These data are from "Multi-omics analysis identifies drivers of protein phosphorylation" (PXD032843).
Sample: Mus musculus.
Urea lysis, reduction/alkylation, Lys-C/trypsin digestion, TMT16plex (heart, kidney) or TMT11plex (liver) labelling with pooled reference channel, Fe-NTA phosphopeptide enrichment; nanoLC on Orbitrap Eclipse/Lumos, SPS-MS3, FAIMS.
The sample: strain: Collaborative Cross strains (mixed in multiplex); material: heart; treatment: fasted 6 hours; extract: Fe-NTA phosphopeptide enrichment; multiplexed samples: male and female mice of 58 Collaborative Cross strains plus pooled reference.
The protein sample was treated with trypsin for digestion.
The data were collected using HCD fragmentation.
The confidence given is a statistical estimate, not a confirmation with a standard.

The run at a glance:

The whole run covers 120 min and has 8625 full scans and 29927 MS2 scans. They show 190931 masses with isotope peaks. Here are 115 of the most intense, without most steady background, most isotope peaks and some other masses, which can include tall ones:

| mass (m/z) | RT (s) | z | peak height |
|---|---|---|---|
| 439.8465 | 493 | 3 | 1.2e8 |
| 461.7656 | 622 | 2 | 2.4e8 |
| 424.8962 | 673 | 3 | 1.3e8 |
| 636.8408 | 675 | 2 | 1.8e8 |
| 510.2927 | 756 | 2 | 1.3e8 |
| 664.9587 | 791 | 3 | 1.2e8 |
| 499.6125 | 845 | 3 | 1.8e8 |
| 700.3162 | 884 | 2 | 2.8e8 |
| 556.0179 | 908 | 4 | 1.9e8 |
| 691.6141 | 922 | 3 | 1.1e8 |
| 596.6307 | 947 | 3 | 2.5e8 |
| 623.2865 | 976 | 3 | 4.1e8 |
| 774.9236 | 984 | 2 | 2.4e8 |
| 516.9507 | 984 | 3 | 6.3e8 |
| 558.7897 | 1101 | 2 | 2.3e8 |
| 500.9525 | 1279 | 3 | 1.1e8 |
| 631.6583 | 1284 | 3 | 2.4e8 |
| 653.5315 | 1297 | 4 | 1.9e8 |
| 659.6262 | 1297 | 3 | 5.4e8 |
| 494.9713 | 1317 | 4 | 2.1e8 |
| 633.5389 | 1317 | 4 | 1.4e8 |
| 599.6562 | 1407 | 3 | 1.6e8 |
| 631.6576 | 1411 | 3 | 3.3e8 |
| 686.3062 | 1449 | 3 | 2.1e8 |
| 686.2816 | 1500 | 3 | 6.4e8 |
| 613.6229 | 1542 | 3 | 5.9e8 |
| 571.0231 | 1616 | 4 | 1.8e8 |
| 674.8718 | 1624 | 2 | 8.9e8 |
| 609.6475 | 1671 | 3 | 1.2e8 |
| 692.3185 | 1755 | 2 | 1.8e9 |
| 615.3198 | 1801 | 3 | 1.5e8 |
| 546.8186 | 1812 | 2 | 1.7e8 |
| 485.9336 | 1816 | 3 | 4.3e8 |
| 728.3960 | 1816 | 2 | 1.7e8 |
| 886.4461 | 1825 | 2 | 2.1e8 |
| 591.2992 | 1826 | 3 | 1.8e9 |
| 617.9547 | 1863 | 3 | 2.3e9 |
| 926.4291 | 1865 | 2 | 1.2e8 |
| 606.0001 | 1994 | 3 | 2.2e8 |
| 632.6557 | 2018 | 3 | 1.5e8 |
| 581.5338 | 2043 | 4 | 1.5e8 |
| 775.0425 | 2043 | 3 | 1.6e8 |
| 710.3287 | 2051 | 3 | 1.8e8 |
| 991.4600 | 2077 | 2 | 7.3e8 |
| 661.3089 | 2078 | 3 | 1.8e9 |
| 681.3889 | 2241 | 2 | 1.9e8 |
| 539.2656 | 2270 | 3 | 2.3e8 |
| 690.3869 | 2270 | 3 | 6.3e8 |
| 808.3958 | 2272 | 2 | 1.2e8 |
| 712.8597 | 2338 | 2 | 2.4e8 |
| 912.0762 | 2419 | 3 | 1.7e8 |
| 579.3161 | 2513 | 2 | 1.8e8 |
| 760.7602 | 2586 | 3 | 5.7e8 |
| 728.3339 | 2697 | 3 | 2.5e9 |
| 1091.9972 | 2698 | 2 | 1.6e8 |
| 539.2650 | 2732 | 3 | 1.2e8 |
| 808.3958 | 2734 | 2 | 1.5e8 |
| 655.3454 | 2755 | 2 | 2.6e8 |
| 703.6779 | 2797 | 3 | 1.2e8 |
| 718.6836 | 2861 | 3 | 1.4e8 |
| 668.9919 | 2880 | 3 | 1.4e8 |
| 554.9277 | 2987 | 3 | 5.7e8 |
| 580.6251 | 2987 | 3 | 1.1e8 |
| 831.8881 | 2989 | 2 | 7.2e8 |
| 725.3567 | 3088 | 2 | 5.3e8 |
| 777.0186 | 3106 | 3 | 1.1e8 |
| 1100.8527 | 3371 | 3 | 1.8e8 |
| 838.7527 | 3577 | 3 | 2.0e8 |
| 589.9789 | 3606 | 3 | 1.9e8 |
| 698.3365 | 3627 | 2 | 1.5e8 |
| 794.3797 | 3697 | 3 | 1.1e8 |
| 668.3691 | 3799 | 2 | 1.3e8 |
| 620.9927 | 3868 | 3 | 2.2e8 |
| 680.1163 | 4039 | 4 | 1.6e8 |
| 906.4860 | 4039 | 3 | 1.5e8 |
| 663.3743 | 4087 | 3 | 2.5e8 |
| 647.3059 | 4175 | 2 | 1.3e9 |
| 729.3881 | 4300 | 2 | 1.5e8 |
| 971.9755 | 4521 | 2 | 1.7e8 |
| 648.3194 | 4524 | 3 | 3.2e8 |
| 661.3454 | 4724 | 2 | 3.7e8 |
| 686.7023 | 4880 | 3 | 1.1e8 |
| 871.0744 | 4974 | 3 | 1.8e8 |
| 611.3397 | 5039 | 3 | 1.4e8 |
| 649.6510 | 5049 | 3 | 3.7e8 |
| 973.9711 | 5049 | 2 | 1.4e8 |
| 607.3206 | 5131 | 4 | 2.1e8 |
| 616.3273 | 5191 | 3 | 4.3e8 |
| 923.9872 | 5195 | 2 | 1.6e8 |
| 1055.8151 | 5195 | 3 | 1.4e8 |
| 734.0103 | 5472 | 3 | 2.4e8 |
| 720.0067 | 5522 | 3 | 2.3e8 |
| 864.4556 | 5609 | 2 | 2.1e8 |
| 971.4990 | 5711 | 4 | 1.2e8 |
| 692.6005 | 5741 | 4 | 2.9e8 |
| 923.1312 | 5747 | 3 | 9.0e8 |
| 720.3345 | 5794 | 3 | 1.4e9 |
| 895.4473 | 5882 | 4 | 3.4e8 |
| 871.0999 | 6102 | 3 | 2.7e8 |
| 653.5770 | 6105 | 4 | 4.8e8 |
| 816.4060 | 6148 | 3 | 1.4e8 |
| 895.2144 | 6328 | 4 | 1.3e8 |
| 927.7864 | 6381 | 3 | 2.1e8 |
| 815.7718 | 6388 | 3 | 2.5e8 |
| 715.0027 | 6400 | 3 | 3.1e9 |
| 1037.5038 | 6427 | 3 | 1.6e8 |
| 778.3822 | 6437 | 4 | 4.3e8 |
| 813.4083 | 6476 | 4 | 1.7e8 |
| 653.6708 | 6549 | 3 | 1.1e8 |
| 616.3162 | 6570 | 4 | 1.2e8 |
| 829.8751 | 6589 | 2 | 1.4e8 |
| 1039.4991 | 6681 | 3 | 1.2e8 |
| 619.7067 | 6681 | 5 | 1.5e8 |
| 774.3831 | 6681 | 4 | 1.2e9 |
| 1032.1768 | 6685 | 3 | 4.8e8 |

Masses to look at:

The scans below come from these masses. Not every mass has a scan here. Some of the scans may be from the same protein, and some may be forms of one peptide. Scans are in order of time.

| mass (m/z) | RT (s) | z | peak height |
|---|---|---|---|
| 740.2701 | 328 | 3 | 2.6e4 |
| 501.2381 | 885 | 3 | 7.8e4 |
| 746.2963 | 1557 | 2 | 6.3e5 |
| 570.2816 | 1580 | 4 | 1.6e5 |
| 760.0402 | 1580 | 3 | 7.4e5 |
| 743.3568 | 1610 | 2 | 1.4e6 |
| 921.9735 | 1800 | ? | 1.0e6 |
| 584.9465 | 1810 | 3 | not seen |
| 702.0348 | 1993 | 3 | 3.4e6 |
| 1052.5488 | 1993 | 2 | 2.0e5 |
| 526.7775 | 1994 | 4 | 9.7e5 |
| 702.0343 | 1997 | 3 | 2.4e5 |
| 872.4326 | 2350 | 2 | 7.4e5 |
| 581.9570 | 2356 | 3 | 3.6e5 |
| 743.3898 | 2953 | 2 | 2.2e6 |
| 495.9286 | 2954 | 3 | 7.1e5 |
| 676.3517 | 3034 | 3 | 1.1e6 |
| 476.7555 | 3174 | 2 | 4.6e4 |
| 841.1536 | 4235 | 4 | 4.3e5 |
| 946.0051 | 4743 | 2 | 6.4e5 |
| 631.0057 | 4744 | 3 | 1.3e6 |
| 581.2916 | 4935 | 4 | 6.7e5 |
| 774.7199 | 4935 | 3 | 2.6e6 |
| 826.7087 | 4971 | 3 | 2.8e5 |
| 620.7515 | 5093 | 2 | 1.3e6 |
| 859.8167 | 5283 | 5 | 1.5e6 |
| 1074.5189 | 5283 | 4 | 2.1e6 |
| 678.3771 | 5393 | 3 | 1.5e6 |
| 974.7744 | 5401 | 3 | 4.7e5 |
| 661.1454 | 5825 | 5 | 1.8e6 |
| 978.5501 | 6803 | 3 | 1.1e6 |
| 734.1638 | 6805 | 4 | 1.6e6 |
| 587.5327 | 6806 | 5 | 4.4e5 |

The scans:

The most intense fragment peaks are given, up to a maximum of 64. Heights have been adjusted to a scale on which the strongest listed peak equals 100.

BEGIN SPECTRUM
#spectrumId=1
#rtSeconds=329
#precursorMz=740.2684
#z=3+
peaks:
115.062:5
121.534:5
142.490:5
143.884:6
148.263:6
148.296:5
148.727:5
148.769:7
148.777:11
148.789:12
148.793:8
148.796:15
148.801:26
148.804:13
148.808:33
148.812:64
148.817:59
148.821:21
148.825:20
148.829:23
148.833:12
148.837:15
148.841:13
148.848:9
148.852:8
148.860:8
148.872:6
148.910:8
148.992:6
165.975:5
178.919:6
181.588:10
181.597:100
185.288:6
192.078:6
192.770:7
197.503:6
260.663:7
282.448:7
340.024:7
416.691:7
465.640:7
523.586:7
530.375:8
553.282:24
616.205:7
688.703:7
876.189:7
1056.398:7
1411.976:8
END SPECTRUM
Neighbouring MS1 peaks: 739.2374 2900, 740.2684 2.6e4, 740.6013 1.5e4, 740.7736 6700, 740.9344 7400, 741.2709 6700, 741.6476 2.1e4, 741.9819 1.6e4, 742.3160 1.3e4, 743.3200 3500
Leading candidate: unknown

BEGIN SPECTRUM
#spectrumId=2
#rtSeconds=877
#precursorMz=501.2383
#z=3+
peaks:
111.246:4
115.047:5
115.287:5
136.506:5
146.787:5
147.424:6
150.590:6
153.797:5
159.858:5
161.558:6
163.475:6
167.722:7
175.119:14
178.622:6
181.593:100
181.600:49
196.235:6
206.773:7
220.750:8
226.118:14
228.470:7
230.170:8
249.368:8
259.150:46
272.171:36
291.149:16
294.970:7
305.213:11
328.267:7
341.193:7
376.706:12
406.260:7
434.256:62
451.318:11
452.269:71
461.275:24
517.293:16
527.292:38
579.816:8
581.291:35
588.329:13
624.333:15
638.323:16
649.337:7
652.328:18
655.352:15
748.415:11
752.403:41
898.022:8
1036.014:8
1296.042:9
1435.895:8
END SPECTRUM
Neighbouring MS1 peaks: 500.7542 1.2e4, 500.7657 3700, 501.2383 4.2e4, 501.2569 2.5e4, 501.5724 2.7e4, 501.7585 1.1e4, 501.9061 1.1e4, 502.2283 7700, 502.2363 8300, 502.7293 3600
Leading candidate: (tmtpro)-EM(ox)APQSVS(ph)PR (prob. 95%)
Annotated peaks: 175.119 y1 | 272.171 y2 | 305.213 intact tag | 341.193 y3-H3PO4 | 376.706 y7-H3PO4²⁺ | 406.260 a1 | 434.256 b1 | 517.293 b2-CH4SO | 527.292 y5-H3PO4 | 581.291 b2 | 588.329 b3-CH4SO | 624.333 a3 | 652.328 b3 | 655.352 y6-H3PO4 | 752.403 y7-H3PO4

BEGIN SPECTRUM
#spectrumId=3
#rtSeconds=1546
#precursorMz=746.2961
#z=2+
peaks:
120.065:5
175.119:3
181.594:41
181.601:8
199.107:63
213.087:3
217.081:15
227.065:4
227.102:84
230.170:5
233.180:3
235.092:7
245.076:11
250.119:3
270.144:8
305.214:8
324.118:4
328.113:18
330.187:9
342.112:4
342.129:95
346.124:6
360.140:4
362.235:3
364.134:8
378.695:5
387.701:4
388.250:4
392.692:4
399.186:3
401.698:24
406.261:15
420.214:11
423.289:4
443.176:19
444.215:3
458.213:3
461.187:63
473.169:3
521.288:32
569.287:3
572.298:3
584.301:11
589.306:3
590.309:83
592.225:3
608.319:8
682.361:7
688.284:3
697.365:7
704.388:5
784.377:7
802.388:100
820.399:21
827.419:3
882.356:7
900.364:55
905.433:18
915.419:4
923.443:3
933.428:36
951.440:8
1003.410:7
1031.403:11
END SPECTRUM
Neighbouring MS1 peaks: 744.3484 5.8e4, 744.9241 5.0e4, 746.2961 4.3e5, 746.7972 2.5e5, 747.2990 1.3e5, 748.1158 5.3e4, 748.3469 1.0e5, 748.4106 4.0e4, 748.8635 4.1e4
Leading candidate: (tmtpro)-TDS(ph)PDMPEDT (prob. 99%)
Annotated peaks: 120.065 y1 | 199.107 int PE-CO | 213.087 int PD | 217.081 y2-H2O | 227.065 int ED-H2O | 227.102 int PE | 235.092 y2 | 245.076 int ED | 305.214 intact tag | 324.118 int PED-H2O | 342.129 int PED | 346.124 y3-H2O | 364.134 y3 | 406.261 b1 | 443.176 y4-H2O | 461.187 y4 | 473.169 int DMPE | 521.288 b2 | 590.309 b3-H3PO4 | 592.225 y5 | 688.284 b3 | 802.388 b5-H3PO4 | 882.356 b5-H2O | 900.364 b5 | 933.428 b6-H3PO4 | 1003.410 a6 | 1031.403 b6

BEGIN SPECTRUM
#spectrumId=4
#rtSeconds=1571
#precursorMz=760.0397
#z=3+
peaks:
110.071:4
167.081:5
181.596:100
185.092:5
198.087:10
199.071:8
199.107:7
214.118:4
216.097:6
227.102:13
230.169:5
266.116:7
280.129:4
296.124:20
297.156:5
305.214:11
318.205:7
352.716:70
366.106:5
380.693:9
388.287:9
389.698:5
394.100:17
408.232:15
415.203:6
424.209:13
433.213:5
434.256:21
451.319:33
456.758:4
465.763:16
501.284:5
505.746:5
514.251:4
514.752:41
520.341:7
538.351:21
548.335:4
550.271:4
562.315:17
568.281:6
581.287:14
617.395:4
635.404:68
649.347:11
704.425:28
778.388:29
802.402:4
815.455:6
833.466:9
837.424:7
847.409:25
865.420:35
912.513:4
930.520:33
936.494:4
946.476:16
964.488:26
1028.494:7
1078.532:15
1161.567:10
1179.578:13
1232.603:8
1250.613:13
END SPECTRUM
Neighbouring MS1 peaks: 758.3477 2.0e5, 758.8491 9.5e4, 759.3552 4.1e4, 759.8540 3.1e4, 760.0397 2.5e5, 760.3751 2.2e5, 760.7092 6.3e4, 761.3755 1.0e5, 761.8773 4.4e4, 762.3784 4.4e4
Leading candidate: (tmtpro)-EQSESVNTAPES(ph)PSK(tmtpro) (prob. 99%)
Annotated peaks: 167.081 int PS-H2O | 185.092 int PS | 198.087 int QS-H2O | 199.107 int PE-CO | 214.118 int VN | 216.097 int QS | 227.102 int PE | 305.214 intact tag | 318.205 y3²⁺ | 352.716 y4-H3PO4²⁺ | 394.100 int PES(ph) | 434.256 b1 | 451.319 y1 | 465.763 y6-H3PO4²⁺ | 501.284 y7-H3PO4²⁺ | 505.746 y6-H2O²⁺ | 514.752 y6²⁺ | 520.341 y2-H2O | 538.351 y2 | 550.271 y7²⁺ | 562.315 b2 | 617.395 y3-H2O | 635.404 y3 | 649.347 b3 | 704.425 y4-H3PO4 | 778.388 b4 | 802.402 y4 | 833.466 y5-H3PO4 | 837.424 a5 | 847.409 b5-H2O | 865.420 b5 | 930.520 y6-H3PO4 | 936.494 a6 | 946.476 b6-H2O | 964.488 b6 | 1028.494 y6 | 1078.532 b7 | 1161.567 b8-H2O | 1179.578 b8 | 1232.603 b9-H2O | 1250.613 b9

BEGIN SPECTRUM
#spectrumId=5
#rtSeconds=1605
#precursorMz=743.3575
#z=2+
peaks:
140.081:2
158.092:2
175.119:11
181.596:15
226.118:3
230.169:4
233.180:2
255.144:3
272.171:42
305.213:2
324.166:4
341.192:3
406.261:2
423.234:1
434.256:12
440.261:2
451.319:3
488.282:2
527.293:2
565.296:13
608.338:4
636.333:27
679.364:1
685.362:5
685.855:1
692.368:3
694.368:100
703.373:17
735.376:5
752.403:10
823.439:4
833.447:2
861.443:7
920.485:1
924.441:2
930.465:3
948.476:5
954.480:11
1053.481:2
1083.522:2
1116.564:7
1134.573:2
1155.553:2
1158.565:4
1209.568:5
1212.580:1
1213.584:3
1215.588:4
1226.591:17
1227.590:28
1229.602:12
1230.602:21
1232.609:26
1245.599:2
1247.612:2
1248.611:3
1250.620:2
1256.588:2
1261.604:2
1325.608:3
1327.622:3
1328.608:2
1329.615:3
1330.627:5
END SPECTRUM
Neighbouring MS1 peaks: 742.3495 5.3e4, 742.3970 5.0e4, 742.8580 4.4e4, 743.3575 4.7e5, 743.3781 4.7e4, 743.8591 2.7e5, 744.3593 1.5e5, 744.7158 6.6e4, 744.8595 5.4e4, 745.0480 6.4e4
Compared with scan 2, this peptide measures about 15.99 Da lighter. Recurring here: scan 2's b1, y1 and y2. Shifted by that mass: scan 2's b2 to 565.296, b3 to 636.333.
Leading candidate: (tmtpro)-EMAPQSVS(ph)PR (prob. 99%)
Annotated peaks: 158.092 y1-NH3 | 175.119 y1 | 226.118 int PQ | 255.144 y2-NH3 | 272.171 y2 | 305.213 intact tag | 341.192 y3-H3PO4 | 406.261 a1 | 434.256 b1 | 440.261 y4-H3PO4 | 527.293 y5-H3PO4 | 565.296 b2 | 608.338 a3 | 636.333 b3 | 694.368 precursor-H3PO4²⁺ | 752.403 y7-H3PO4 | 823.439 y8-H3PO4 | 833.447 a5 | 861.443 b5 | 920.485 a6 | 930.465 b6-H2O | 948.476 b6 | 954.480 y9-H3PO4 | 1116.564 b8-H3PO4

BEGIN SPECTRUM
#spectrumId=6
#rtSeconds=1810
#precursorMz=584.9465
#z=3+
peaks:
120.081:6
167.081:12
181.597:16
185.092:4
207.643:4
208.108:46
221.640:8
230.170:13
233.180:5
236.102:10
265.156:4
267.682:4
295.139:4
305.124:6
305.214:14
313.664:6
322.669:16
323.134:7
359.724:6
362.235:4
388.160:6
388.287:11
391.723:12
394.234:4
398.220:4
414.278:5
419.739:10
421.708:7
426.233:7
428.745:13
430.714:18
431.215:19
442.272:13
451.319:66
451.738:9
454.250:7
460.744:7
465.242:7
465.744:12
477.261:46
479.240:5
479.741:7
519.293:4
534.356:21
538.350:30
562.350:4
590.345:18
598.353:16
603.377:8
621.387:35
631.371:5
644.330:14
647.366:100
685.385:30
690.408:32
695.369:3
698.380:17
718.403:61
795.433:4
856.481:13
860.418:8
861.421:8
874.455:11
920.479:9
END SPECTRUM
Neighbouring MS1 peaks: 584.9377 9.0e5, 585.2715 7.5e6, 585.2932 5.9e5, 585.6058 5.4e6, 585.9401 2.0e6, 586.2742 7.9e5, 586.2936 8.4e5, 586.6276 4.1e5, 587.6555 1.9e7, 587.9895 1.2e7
Leading candidate: (tmtpro)-HSDFS(ph)PC(cam)SK(tmtpro) (prob. 99%)
Annotated peaks: 120.081 F immonium | 221.640 b1²⁺ | 265.156 b2²⁺ | 305.214 intact tag | 313.664 b3-H2O²⁺ | 322.669 b3²⁺ | 398.220 y4²⁺ | 414.278 a1 | 430.714 b5-H3PO4²⁺ | 431.215 b5-H3PO4²⁺ isotope | 442.272 b1 | 451.319 y1 | 479.240 b6-H3PO4²⁺ | 538.350 y2 | 644.330 b3 | 698.380 y3 | 795.433 y4 | 860.418 b5-H3PO4 | 861.421 b5-H3PO4 isotope

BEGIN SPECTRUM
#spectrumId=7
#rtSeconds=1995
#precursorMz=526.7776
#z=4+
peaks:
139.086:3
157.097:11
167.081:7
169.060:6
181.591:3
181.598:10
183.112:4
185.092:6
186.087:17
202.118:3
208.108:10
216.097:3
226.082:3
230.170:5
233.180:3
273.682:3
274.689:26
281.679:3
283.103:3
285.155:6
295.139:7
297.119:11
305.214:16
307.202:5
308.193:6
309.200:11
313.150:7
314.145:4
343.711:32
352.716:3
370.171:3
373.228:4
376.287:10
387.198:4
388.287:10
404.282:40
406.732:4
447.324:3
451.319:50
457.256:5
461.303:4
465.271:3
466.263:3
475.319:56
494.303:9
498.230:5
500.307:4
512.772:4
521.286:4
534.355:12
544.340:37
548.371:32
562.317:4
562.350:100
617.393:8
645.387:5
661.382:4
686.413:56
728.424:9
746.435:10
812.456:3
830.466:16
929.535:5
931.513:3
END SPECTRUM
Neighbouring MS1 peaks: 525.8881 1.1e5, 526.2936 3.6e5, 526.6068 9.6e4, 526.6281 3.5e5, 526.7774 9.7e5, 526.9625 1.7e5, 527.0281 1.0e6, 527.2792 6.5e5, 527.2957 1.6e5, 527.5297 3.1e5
Leading candidate: (tmtpro)-VASPSQGQVGSSS(ph)PK(tmtpro) (prob. 98%)
Annotated peaks: 157.097 int VG | 167.081 int SP-H2O | 185.092 int SP | 186.087 int QG | 216.097 int SQ | 274.689 y2²⁺ | 285.155 int GQV | 295.139 int PSQ-H2O | 305.214 intact tag | 309.200 y3-H3PO4²⁺ | 313.150 int PSQ | 314.145 int QGQ | 352.716 y4-H3PO4²⁺ | 370.171 int PSQG | 376.287 a1 | 404.282 b1 | 447.324 a2 | 451.319 y1 | 475.319 b2 | 498.230 int PSQGQ | 534.355 a3 | 544.340 b3-H2O | 548.371 y2 | 562.350 b3 | 617.393 y3-H3PO4 | 728.424 b5-H2O | 746.435 b5 | 931.513 b7

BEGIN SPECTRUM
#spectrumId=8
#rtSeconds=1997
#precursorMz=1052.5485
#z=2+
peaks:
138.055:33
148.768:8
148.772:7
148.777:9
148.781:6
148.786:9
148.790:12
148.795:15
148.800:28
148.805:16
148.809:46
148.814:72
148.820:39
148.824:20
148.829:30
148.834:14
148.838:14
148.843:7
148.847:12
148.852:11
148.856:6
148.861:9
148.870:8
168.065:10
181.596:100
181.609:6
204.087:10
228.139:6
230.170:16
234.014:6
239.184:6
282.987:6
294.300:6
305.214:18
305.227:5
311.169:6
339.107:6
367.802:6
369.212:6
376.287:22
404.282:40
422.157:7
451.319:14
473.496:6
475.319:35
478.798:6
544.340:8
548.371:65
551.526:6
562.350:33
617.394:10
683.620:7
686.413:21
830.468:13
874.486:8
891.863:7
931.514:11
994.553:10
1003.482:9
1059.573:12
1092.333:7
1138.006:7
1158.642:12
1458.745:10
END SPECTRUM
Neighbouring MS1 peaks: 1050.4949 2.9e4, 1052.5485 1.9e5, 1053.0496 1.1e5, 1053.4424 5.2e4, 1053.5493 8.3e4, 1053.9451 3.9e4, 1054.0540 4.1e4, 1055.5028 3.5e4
Same neutral mass as scan 7, in a different charge state and at about the same time. Shared peaks include scan 7's b1, b2, b3, b7, y1 and y2.
Leading candidate: (tmtpro)-VASPSQGQVGSSS(ph)PK(tmtpro) (prob. 90%)
Annotated peaks: 305.214 intact tag | 376.287 a1 | 404.282 b1 | 451.319 y1 | 475.319 b2 | 544.340 b3-H2O | 548.371 y2 | 562.350 b3 | 617.394 y3-H3PO4 | 874.486 b6 | 931.514 b7 | 1059.573 b8 | 1158.642 b9 | 1458.745 b13-H3PO4

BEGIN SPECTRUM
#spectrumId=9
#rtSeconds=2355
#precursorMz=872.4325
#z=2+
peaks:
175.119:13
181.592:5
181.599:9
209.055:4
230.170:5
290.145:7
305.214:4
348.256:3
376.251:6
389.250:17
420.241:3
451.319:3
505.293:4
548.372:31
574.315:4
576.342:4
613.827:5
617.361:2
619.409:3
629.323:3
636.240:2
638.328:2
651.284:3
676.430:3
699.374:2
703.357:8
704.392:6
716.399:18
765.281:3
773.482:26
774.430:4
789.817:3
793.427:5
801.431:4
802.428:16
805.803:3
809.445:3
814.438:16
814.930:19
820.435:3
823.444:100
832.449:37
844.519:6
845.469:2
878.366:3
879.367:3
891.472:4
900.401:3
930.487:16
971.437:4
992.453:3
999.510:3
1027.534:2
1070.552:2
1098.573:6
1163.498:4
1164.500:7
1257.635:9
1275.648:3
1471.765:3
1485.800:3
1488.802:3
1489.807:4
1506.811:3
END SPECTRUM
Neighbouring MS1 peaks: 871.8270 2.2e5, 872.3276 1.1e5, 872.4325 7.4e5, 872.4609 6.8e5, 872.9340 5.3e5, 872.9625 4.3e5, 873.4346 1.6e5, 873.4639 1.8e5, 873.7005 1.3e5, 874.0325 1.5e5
Leading candidate: (tmtpro)-DRAS(ph)PESLDLTR (prob. 99%)
Annotated peaks: 175.119 y1 | 305.214 intact tag | 389.250 y3 | 420.241 b1 | 576.342 b2 | 613.827 y11-H3PO4²⁺ | 617.361 y5 | 629.323 b9-H3PO4²⁺ | 704.392 y6 | 716.399 b4-H3PO4 | 823.444 precursor-H3PO4²⁺ | 930.487 y8 | 999.510 y9-H3PO4 | 1070.552 y10-H3PO4 | 1257.635 b9-H3PO4 | 1471.765 b11-H3PO4

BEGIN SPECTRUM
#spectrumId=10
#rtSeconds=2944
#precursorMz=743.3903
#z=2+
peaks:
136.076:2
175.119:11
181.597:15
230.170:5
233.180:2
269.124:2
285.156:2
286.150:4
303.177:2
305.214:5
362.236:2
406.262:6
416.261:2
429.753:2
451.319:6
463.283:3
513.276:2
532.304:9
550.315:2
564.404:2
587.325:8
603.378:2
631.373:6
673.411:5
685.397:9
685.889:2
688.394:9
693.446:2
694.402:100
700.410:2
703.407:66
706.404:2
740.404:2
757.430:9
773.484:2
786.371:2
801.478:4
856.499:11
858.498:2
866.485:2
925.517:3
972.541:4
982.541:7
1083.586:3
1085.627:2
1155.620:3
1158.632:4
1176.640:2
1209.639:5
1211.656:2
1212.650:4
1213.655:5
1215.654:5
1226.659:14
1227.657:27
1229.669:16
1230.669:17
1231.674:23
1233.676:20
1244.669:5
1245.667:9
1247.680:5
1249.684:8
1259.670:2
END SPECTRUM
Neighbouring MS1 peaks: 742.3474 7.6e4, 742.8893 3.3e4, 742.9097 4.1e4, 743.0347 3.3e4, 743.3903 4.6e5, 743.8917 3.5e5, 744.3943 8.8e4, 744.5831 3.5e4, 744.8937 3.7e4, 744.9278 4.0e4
Leading candidate: (tmtpro)-TGS(ph)VGIGNLQR (prob. 99%)
Annotated peaks: 175.119 y1 | 285.156 int IGN | 286.150 y2-NH3 | 303.177 y2 | 305.214 intact tag | 406.262 b1 | 416.261 y3 | 463.283 b2 | 513.276 y4-NH3 | 532.304 b3-H3PO4 | 587.325 y5 | 631.373 b4-H3PO4 | 688.394 b5-H3PO4 | 694.402 precursor-H3PO4²⁺ | 700.410 y6 | 740.404 y7-NH3 | 757.430 y7 | 786.371 b5 | 801.478 b6-H3PO4 | 856.499 y8 | 858.498 b7-H3PO4 | 925.517 y9-H3PO4 | 972.541 b8-H3PO4 | 982.541 y10-H3PO4 | 1085.627 b9-H3PO4

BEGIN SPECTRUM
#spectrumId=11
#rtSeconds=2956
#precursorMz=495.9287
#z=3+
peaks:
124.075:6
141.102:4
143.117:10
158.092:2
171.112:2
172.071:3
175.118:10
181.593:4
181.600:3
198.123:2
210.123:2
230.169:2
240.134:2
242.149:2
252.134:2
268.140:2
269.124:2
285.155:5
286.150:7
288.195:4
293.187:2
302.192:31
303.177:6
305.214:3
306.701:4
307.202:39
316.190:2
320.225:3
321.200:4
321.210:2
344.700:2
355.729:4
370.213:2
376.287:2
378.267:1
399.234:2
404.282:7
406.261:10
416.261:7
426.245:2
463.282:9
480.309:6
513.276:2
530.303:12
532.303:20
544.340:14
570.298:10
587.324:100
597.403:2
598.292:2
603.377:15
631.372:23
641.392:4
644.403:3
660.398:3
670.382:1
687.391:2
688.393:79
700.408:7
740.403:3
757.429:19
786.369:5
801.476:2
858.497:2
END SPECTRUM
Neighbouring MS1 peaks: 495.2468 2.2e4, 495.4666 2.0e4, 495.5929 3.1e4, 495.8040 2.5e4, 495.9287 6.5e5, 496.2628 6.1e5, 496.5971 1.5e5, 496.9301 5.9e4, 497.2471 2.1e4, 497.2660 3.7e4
The same neutral mass as scan 10, at another charge and at about the same time. Recurring here: scan 10's b2, b5, y1, y2, y3, y5, y6 and y7.
Leading candidate: (tmtpro)-TGS(ph)VGIGNLQR (prob. 99%)
Annotated peaks: 143.117 int GI-CO | 158.092 y1-NH3 | 171.112 int GI | 172.071 int GN | 175.118 y1 | 242.149 int LQ | 285.155 int IGN | 286.150 y2-NH3 | 303.177 y2 | 305.214 intact tag | 378.267 a1 | 399.234 y3-NH3 | 406.261 b1 | 416.261 y3 | 463.282 b2 | 513.276 y4-NH3 | 530.303 y4 | 532.303 b3-H3PO4 | 570.298 y5-NH3 | 587.324 y5 | 631.372 b4-H3PO4 | 688.393 b5-H3PO4 | 700.408 y6 | 740.403 y7-NH3 | 757.429 y7 | 786.369 b5 | 801.476 b6-H3PO4 | 858.497 b7-H3PO4

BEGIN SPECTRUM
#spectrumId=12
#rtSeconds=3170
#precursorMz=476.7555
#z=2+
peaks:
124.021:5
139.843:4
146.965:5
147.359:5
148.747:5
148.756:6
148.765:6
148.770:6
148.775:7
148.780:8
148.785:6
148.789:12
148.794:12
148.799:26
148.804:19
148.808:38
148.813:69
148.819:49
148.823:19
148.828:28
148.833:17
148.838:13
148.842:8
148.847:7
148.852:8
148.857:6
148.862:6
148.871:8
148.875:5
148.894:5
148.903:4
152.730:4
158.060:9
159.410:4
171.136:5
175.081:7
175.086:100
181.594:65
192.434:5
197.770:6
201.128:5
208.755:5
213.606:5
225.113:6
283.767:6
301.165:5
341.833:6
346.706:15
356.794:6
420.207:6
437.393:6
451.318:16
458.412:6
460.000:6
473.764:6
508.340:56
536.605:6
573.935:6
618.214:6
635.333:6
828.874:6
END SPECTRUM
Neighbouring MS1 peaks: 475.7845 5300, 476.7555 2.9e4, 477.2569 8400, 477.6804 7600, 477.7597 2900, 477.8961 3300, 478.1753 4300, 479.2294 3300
Leading candidate: no confident match

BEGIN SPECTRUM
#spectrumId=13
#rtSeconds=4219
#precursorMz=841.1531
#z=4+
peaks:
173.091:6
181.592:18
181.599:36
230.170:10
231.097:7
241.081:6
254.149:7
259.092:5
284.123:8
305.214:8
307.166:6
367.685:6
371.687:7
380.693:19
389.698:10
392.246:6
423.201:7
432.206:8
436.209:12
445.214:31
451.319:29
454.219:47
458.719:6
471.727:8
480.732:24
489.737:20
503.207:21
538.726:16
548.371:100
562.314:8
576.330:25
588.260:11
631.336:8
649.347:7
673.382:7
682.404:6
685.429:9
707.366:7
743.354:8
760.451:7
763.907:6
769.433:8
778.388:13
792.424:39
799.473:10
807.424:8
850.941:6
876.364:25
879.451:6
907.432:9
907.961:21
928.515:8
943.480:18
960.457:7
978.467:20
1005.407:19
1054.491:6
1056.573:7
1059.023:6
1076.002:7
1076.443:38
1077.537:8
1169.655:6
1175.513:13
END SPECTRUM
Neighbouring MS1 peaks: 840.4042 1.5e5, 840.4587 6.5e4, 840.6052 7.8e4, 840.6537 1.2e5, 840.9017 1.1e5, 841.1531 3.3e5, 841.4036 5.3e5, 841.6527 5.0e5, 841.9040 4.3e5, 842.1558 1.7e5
Leading candidate: (tmtpro)-STS(ph)SEEAVATEAGGSSLDELQENHPK(tmtpro) (prob. 50%) or (tmtpro)-ST(ph)SSEEAVATEAGGSSLDELQENHPK(tmtpro) (prob. 30%) or (tmtpro)-STSS(ph)EEAVATEAGGSSLDELQENHPK(tmtpro) (prob. 15%)
Localization is not certain.
Annotated peaks, taking the likeliest candidate: 173.091 int AT | 231.097 int TE | 241.081 int EE-H2O | 259.092 int EE | 305.214 intact tag | 392.246 b1 | 451.319 y1 | 548.371 y2 | 562.314 b3-H3PO4 | 576.330 y7-H2O²⁺ | 649.347 b4-H3PO4 | 685.429 y3 | 707.366 y9²⁺ | 763.907 y10²⁺ | 778.388 b5-H3PO4 | 799.473 y4 | 807.424 y11²⁺ | 850.941 y12²⁺ | 876.364 b5 | 879.451 y13²⁺ | 907.432 b6-H3PO4 | 907.961 y14²⁺ | 928.515 y5 | 943.480 y15²⁺ | 978.467 b7-H3PO4 | 1005.407 b6 | 1056.573 y6 | 1076.443 b7 | 1077.537 b8-H3PO4 | 1169.655 y7 | 1175.513 b8

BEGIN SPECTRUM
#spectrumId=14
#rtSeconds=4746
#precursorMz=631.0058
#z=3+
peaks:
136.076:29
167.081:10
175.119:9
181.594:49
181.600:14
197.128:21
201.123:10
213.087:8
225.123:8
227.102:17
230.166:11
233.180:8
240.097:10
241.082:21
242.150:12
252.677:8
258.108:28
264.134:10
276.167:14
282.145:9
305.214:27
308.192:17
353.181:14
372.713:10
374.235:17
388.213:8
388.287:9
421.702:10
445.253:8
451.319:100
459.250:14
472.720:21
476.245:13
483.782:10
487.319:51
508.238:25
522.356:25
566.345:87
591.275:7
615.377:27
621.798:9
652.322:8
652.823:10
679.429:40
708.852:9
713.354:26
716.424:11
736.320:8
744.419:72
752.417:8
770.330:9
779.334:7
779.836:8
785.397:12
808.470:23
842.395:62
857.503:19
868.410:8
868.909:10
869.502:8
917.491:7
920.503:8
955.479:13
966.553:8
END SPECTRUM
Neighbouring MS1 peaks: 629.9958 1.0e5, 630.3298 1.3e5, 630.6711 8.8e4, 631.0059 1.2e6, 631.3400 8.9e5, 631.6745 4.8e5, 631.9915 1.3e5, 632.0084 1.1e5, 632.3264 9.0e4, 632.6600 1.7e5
Leading candidate: (tmtpro)-S(ph)IQEIQELDK(tmtpro) (prob. 99%)
Annotated peaks: 240.097 int QE-H2O | 242.150 int IQ | 258.108 int QE | 305.214 intact tag | 451.319 y1 | 487.319 b2-H3PO4 | 566.345 y2 | 615.377 b3-H3PO4 | 679.429 y3 | 713.354 b3 | 744.419 b4-H3PO4 | 808.470 y4 | 842.395 b4 | 857.503 b5-H3PO4 | 955.479 b5

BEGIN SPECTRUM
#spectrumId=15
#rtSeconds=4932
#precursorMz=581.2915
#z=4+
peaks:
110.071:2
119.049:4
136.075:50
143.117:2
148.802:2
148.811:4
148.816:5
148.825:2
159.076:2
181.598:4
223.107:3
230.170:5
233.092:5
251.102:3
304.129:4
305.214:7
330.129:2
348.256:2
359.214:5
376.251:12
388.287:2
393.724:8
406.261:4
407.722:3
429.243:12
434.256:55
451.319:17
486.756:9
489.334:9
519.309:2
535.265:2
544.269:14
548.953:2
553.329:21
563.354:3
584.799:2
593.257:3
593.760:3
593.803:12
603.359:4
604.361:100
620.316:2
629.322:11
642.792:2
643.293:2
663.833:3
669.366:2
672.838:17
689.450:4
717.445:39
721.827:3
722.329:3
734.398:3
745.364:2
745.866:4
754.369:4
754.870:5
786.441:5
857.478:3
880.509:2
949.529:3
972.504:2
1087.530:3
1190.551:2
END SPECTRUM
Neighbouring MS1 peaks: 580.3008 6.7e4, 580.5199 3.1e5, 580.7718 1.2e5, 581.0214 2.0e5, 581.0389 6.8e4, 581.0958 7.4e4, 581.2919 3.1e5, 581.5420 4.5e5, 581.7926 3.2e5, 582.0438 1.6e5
Leading candidate: (tmtpro)-ALDIYSAVDDAS(ph)HEK(tmtpro) (prob. 99%)
Annotated peaks: 110.071 H immonium | 136.075 Y immonium | 159.076 int SA | 223.107 int YS-CO | 233.092 int YS-H2O | 251.102 int YS | 305.214 intact tag | 330.129 int VDD | 348.256 a1 | 359.214 y3²⁺ | 376.251 b1 | 393.724 y4-H3PO4²⁺ | 429.243 y5-H3PO4²⁺ | 451.319 y1 | 486.756 y6-H3PO4²⁺ | 489.334 b2 | 544.269 y7-H3PO4²⁺ | 593.257 y7²⁺ | 593.760 y7²⁺ isotope | 593.803 y8-H3PO4²⁺ | 604.361 b3 | 629.322 y9-H3PO4²⁺ | 642.792 y8²⁺ | 643.293 y8²⁺ isotope | 672.838 y10-H3PO4²⁺ | 689.450 a4 | 717.445 b4 | 721.827 y10²⁺ | 722.329 y10²⁺ isotope | 754.369 y11-H3PO4²⁺ | 754.870 y11-H3PO4²⁺ isotope | 786.441 y4-H3PO4 | 857.478 y5-H3PO4 | 880.509 b5 | 949.529 b6-H2O | 972.504 y6-H3PO4 | 1087.530 y7-H3PO4

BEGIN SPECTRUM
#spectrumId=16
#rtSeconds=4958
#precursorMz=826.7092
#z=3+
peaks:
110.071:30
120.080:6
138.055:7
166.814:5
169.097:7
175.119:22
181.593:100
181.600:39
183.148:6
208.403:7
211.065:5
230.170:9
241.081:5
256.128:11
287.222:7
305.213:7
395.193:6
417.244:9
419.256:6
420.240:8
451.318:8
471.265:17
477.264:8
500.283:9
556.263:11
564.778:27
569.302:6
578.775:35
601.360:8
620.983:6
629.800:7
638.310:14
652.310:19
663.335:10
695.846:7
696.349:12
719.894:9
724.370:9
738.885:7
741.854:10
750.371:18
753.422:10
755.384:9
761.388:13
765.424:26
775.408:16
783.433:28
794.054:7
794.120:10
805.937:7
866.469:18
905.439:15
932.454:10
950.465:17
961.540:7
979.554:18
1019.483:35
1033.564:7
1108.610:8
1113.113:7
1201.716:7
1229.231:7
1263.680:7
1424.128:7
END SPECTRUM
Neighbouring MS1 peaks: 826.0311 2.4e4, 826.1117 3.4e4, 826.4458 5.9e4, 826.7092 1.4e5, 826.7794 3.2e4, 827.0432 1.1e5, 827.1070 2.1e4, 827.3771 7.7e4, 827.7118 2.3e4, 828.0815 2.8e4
Leading candidate: (tmtpro)-DGWNQNHFIT(ph)PVST(ph)LER (prob. 85%) or (tmtpro)-DGWNQNHFIT(ph)PVS(ph)TLER (prob. 15%)
Localization is not certain.
Annotated peaks, taking the likeliest candidate: 110.071 H immonium | 120.080 F immonium | 175.119 y1 | 305.213 intact tag | 417.244 y3 | 420.240 b1 | 477.264 b2 | 500.283 y4-H3PO4 | 578.775 b7²⁺ | 652.310 b8²⁺ | 663.335 b3 | 750.371 b10-H3PO4²⁺ | 783.433 y7-H3PO4 | 794.054 precursor-H3PO4³⁺ | 905.439 b5 | 1019.483 b6

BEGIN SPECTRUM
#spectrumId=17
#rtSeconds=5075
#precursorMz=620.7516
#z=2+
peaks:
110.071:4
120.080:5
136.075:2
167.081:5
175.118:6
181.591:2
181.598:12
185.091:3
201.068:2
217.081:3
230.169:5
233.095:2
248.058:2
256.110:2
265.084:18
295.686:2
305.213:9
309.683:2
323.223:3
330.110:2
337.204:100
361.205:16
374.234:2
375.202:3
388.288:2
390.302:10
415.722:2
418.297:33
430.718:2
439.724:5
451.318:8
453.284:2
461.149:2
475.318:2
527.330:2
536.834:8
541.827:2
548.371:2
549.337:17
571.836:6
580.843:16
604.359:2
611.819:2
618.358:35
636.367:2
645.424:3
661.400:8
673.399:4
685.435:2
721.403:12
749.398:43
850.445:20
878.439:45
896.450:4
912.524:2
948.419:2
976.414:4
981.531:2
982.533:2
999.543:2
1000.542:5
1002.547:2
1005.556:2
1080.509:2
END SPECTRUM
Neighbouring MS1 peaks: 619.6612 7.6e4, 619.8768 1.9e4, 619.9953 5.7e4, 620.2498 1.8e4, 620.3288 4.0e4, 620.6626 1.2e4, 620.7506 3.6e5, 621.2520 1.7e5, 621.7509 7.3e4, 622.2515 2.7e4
Leading candidate: (tmtpro)-LMS(ph)MEMD (prob. 99%)
Annotated peaks: 265.084 y2 | 305.213 intact tag | 390.302 a1 | 418.297 b1 | 549.337 b2 | 618.358 b3-H3PO4 | 749.398 b4-H3PO4 | 878.439 b5-H3PO4 | 976.414 b5

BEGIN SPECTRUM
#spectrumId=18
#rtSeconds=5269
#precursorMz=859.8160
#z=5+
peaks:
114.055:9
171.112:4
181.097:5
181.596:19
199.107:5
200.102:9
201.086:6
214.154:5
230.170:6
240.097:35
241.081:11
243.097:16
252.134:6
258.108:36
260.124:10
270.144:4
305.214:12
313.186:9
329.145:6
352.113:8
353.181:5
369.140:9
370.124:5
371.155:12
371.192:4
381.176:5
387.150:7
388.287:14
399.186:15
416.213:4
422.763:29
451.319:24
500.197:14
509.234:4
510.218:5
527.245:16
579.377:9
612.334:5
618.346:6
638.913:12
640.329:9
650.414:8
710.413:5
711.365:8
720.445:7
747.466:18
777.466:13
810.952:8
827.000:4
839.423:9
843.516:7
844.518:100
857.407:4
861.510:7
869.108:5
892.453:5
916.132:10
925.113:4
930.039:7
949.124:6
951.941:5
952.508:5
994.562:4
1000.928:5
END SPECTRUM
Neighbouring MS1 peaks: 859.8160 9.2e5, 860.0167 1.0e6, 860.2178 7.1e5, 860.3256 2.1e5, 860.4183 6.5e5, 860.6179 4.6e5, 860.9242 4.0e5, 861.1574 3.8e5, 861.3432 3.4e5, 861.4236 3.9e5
Leading candidate: (ac)-AEQEPTAEQLAQIAAENEEDEHS(ph)VNYK(tmtpro)PPAQK(tmtpro) (prob. 98%)
Annotated peaks: 114.055 b1 | 171.112 int PT-CO | 181.097 int PT-H2O | 199.107 int PT | 200.102 int AQ | 201.086 int AE | 240.097 int EQ-H2O | 243.097 b2 | 252.134 int PTA-H2O | 258.108 int EQ | 270.144 int PTA | 305.214 intact tag | 313.186 int QLA | 329.145 int AEQ | 353.181 int EQL-H2O | 369.140 int EQE-H2O | 371.155 b3 | 371.192 int EQL | 387.150 int EQE | 399.186 int EPTA | 422.763 y5²⁺ | 451.319 y1 | 500.197 b4 | 527.245 int PTAEQ | 579.377 y2 | 638.913 y6²⁺ | 640.329 int PTAEQL | 650.414 y3 | 710.413 int NYK(tmtpro) | 720.445 y7²⁺ | 747.466 y4 | 777.466 y8²⁺ | 827.000 y9²⁺ | 844.518 y5 | 861.510 y10-H3PO4²⁺ | 925.113 y18³⁺ | 930.039 y11-H3PO4²⁺ | 994.562 y12-H3PO4²⁺

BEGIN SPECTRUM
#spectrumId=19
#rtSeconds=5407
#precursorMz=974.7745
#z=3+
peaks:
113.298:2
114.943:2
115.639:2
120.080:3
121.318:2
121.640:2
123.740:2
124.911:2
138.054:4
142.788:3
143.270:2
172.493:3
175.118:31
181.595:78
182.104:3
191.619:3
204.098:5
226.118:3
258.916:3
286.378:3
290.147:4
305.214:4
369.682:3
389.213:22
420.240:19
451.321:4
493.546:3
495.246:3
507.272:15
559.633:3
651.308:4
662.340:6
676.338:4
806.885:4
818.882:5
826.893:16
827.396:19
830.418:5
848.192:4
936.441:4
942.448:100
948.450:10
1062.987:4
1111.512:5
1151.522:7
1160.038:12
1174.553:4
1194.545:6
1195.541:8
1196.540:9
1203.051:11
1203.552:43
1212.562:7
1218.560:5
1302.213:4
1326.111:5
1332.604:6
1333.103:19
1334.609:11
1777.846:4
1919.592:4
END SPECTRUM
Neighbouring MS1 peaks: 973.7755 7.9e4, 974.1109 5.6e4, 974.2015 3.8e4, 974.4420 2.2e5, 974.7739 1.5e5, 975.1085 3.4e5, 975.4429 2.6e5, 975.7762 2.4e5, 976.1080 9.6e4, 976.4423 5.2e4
Leading candidate: (tmtpro)-DSPPEC(cam)LS(ph)PFGRPTMSQFDVDR (prob. 90%)
Annotated peaks: 120.080 F immonium | 175.118 y1 | 290.147 y2 | 305.214 intact tag | 389.213 y3 | 420.240 b1 | 507.272 b2 | 651.308 y5 | 826.893 y14²⁺ | 827.396 y14²⁺ isotope | 830.418 b5 | 1195.541 y10 | 1196.540 y10 isotope | 1203.051 y21-H3PO4²⁺ | 1218.560 b19-H3PO4²⁺ | 1334.609 y11-NH3

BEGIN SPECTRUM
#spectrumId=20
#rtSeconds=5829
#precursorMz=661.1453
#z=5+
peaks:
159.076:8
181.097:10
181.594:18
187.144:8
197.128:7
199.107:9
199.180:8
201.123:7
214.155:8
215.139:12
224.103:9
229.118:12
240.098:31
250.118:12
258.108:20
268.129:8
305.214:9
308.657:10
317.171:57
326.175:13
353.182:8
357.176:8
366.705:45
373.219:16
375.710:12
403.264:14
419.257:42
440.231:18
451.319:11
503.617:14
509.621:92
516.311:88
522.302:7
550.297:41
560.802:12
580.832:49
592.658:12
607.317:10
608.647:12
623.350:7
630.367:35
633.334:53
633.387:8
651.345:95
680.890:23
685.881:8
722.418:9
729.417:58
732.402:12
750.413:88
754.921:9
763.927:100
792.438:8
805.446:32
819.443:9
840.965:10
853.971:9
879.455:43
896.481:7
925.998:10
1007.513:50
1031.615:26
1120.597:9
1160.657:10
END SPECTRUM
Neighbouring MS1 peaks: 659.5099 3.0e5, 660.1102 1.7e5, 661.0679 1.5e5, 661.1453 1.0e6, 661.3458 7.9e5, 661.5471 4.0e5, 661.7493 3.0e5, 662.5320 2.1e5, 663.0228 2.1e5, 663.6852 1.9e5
Leading candidate: no reliable match

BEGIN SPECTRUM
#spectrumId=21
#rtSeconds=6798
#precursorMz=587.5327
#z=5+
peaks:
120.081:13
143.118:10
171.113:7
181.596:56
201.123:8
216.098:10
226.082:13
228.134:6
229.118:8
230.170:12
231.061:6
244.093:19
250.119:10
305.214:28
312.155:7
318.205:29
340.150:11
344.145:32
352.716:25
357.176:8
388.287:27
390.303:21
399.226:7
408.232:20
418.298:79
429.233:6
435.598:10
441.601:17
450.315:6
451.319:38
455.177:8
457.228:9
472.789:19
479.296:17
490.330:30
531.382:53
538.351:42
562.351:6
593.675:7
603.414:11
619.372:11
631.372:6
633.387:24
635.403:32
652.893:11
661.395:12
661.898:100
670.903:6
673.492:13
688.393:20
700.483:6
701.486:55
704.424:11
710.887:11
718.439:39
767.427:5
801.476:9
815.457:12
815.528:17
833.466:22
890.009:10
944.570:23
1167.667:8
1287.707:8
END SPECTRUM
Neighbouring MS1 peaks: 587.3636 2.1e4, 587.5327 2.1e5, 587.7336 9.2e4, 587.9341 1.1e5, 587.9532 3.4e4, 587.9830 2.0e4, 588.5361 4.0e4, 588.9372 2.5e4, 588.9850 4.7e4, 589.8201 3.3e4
Leading candidate: (tmtpro)-LLGLNELDDLLGK(tmtpro)ES(ph)PSK(tmtpro) (prob. 99%)
Annotated peaks: 143.118 int LG-CO | 171.113 int LG | 201.123 int LD-CO | 216.098 int NE-CO | 226.082 int NE-H2O | 228.134 int LN | 229.118 int LD | 231.061 int DD | 244.093 int NE | 305.214 intact tag | 318.205 y3²⁺ | 344.145 int LDD | 352.716 y4-H3PO4²⁺ | 357.176 int LNE | 390.303 a1 | 399.226 int DLLG | 418.298 b1 | 451.319 y1 | 457.228 int LDDL | 490.330 int GK(tmtpro) | 531.382 b2 | 538.351 y2 | 562.351 int K(tmtpro)E | 603.414 int LGK(tmtpro) | 619.372 int GK(tmtpro)E | 633.387 y6-H3PO4²⁺ | 635.403 y3 | 661.898 y7-H3PO4²⁺ | 673.492 a4 | 701.486 b4 | 704.424 y4-H3PO4 | 710.887 y7²⁺ | 718.439 y8-H3PO4²⁺ | 767.427 y8²⁺ | 815.457 y9-NH3²⁺ | 815.528 b5 | 833.466 y5-H3PO4 | 890.009 y11-H3PO4²⁺ | 944.570 b6 | 1287.707 b9

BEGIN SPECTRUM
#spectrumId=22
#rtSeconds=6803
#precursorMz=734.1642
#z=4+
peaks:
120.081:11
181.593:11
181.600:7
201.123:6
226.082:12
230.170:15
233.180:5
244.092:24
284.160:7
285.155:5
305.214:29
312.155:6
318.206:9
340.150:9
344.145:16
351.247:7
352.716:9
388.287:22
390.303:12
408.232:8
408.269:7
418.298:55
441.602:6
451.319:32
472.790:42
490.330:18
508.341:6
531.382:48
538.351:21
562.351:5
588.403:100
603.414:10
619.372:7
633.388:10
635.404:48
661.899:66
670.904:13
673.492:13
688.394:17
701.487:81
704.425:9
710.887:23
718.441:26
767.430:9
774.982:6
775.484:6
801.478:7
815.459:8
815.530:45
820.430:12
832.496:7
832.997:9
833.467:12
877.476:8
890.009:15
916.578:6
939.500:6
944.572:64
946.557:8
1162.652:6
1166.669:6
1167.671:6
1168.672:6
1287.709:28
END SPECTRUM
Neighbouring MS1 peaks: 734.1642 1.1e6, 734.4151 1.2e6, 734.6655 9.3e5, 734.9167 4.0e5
Same neutral mass as scan 21, at another charge and at about the same time. The peaks in common include that scan's b6, b9, y1, y2, y3, y3²⁺, y7²⁺ and y8²⁺.
Leading candidate: (tmtpro)-LLGLNELDDLLGK(tmtpro)ES(ph)PSK(tmtpro) (prob. 99%)
Annotated peaks: 226.082 int NE-H2O | 244.092 int NE | 285.155 int GLN | 305.214 intact tag | 318.206 y3²⁺ | 344.145 int LDD | 352.716 y4-H3PO4²⁺ | 390.303 a1 | 418.298 b1 | 451.319 y1 | 490.330 int GK(tmtpro) | 531.382 b2 | 538.351 y2 | 562.351 int K(tmtpro)E | 588.403 b3 | 603.414 int LGK(tmtpro) | 619.372 int GK(tmtpro)E | 633.388 y6-H3PO4²⁺ | 635.404 y3 | 661.899 y7-H3PO4²⁺ | 673.492 a4 | 701.487 b4 | 704.425 y4-H3PO4 | 710.887 y7²⁺ | 718.441 y8-H3PO4²⁺ | 767.430 y8²⁺ | 774.982 y9-H3PO4²⁺ | 775.484 y9-H3PO4²⁺ isotope | 815.459 y9-NH3²⁺ | 815.530 b5 | 832.496 y10-H3PO4²⁺ | 832.997 y10-H3PO4²⁺ isotope | 833.467 y5-H3PO4 | 890.009 y11-H3PO4²⁺ | 916.578 a6 | 944.572 b6 | 946.557 y12-H3PO4²⁺ | 1287.709 b9

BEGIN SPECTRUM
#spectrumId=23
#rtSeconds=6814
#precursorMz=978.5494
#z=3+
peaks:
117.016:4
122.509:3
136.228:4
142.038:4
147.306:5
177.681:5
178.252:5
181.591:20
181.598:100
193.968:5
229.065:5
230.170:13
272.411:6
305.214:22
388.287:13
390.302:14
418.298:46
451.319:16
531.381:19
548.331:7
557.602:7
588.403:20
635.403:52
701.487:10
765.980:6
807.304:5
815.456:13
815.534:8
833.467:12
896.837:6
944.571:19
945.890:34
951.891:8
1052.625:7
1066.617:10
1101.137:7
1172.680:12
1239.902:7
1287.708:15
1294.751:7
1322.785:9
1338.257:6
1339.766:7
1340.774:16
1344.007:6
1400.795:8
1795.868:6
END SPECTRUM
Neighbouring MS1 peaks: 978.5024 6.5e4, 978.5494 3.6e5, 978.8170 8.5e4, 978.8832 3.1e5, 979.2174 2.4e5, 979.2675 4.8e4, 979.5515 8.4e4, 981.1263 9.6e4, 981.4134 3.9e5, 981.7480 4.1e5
The same neutral mass as scan 21, at another charge and at about the same time. Shared peaks include that scan's b1, b2, b4, b5, b6, b9, y1 and y3.
Leading candidate: (tmtpro)-LLGLNELDDLLGK(tmtpro)ES(ph)PSK(tmtpro) (prob. 99%)
Annotated peaks: 305.214 intact tag | 390.302 a1 | 418.298 b1 | 451.319 y1 | 531.381 b2 | 588.403 b3 | 635.403 y3 | 701.487 b4 | 815.456 y9-NH3²⁺ | 815.534 b5 | 833.467 y5-H3PO4 | 944.571 b6 | 945.890 precursor-H3PO4³⁺ | 1066.617 b14²⁺ | 1101.137 b15-H3PO4²⁺ | 1172.680 b8 | 1287.708 b9 | 1322.785 y7-H3PO4 | 1400.795 b10

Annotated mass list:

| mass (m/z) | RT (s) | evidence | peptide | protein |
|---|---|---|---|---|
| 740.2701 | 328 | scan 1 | unlabelled | - |
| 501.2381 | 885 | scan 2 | (tmtpro)-EM(ox)APQSVS(ph)PR | Prox1 |
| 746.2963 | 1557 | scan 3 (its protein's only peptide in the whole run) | (tmtpro)-TDS(ph)PDMPEDT | Dda1 (rests on one peptide) |
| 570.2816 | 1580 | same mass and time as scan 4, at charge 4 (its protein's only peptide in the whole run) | (tmtpro)-EQSESVNTAPES(ph)PSK(tmtpro) | Brap (rests on one peptide) |
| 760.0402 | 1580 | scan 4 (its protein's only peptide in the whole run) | (tmtpro)-EQSESVNTAPES(ph)PSK(tmtpro) | Brap (rests on one peptide) |
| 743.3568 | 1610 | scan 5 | (tmtpro)-EMAPQSVS(ph)PR | Prox1 |
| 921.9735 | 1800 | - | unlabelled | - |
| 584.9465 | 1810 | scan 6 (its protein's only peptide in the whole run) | (tmtpro)-HSDFS(ph)PC(cam)SK(tmtpro) | Mmtag2 (rests on one peptide) |
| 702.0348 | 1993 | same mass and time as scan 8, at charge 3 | (tmtpro)-VASPSQGQVGSSS(ph)PK(tmtpro) | Pkp4 |
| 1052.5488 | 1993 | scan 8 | (tmtpro)-VASPSQGQVGSSS(ph)PK(tmtpro) | Pkp4 |
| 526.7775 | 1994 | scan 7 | (tmtpro)-VASPSQGQVGSSS(ph)PK(tmtpro) | Pkp4 |
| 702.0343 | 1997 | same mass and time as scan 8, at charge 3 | (tmtpro)-VASPSQGQVGSSS(ph)PK(tmtpro) | Pkp4 |
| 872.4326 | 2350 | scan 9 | (tmtpro)-DRAS(ph)PESLDLTR | Prox1 |
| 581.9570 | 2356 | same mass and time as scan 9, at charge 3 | (tmtpro)-DRAS(ph)PESLDLTR | Prox1 |
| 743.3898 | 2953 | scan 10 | (tmtpro)-TGS(ph)VGIGNLQR | Pkp4 |
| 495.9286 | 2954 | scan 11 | (tmtpro)-TGS(ph)VGIGNLQR | Pkp4 |
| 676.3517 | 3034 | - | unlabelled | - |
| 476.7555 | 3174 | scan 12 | unlabelled | - |
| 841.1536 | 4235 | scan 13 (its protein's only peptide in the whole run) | (tmtpro)-STS(ph)SEEAVATEAGGSSLDELQENHPK(tmtpro) (site uncertain) | Uri1 (rests on one peptide) |
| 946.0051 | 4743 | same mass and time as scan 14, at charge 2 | (tmtpro)-S(ph)IQEIQELDK(tmtpro) | Arhgdia |
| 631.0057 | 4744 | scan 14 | (tmtpro)-S(ph)IQEIQELDK(tmtpro) | Arhgdia |
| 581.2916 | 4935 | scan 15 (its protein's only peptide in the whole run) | (tmtpro)-ALDIYSAVDDAS(ph)HEK(tmtpro) | Cartpt (rests on one peptide) |
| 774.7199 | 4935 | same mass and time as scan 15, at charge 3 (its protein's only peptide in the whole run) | (tmtpro)-ALDIYSAVDDAS(ph)HEK(tmtpro) | Cartpt (rests on one peptide) |
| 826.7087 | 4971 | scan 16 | (tmtpro)-DGWNQNHFIT(ph)PVST(ph)LER (site uncertain) | Pkp4 |
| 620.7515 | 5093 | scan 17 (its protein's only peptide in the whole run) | (tmtpro)-LMS(ph)MEMD | Ptgfrn (rests on one peptide) |
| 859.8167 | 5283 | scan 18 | (ac)-AEQEPTAEQLAQIAAENEEDEHS(ph)VNYK(tmtpro)PPAQK(tmtpro) | Arhgdia |
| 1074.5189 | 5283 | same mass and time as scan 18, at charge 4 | (ac)-AEQEPTAEQLAQIAAENEEDEHS(ph)VNYK(tmtpro)PPAQK(tmtpro) | Arhgdia |
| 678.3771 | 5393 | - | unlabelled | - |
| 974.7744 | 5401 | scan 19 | (tmtpro)-DSPPEC(cam)LS(ph)PFGRPTMSQFDVDR | Prox1 |
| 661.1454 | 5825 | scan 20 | unlabelled | - |
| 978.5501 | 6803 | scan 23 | (tmtpro)-LLGLNELDDLLGK(tmtpro)ES(ph)PSK(tmtpro) | Pkp4 |
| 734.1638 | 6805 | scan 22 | (tmtpro)-LLGLNELDDLLGK(tmtpro)ES(ph)PSK(tmtpro) | Pkp4 |
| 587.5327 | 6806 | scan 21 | (tmtpro)-LLGLNELDDLLGK(tmtpro)ES(ph)PSK(tmtpro) | Pkp4 |

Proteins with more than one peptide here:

- Scans 2, 5, 9 and 19: 3 peptides of Prospero homeobox protein 1 (Prox1, P48437). These scans cover residues 135-156, 192-201 and 508-519 of its 737 residues.
- Scans 7, 8, 10, 11, 16, 21, 22 and 23: 4 peptides of Plakophilin-4 (Pkp4, Q68FH0). These scans cover residues 324-338, 444-454, 761-778 and 1003-1019 of its 1190 residues.
- Scans 14 and 18: 2 peptides of Rho GDP-dissociation inhibitor 1 (Arhgdia, Q99PT1). These scans cover residues 2-43 of its 204 residues.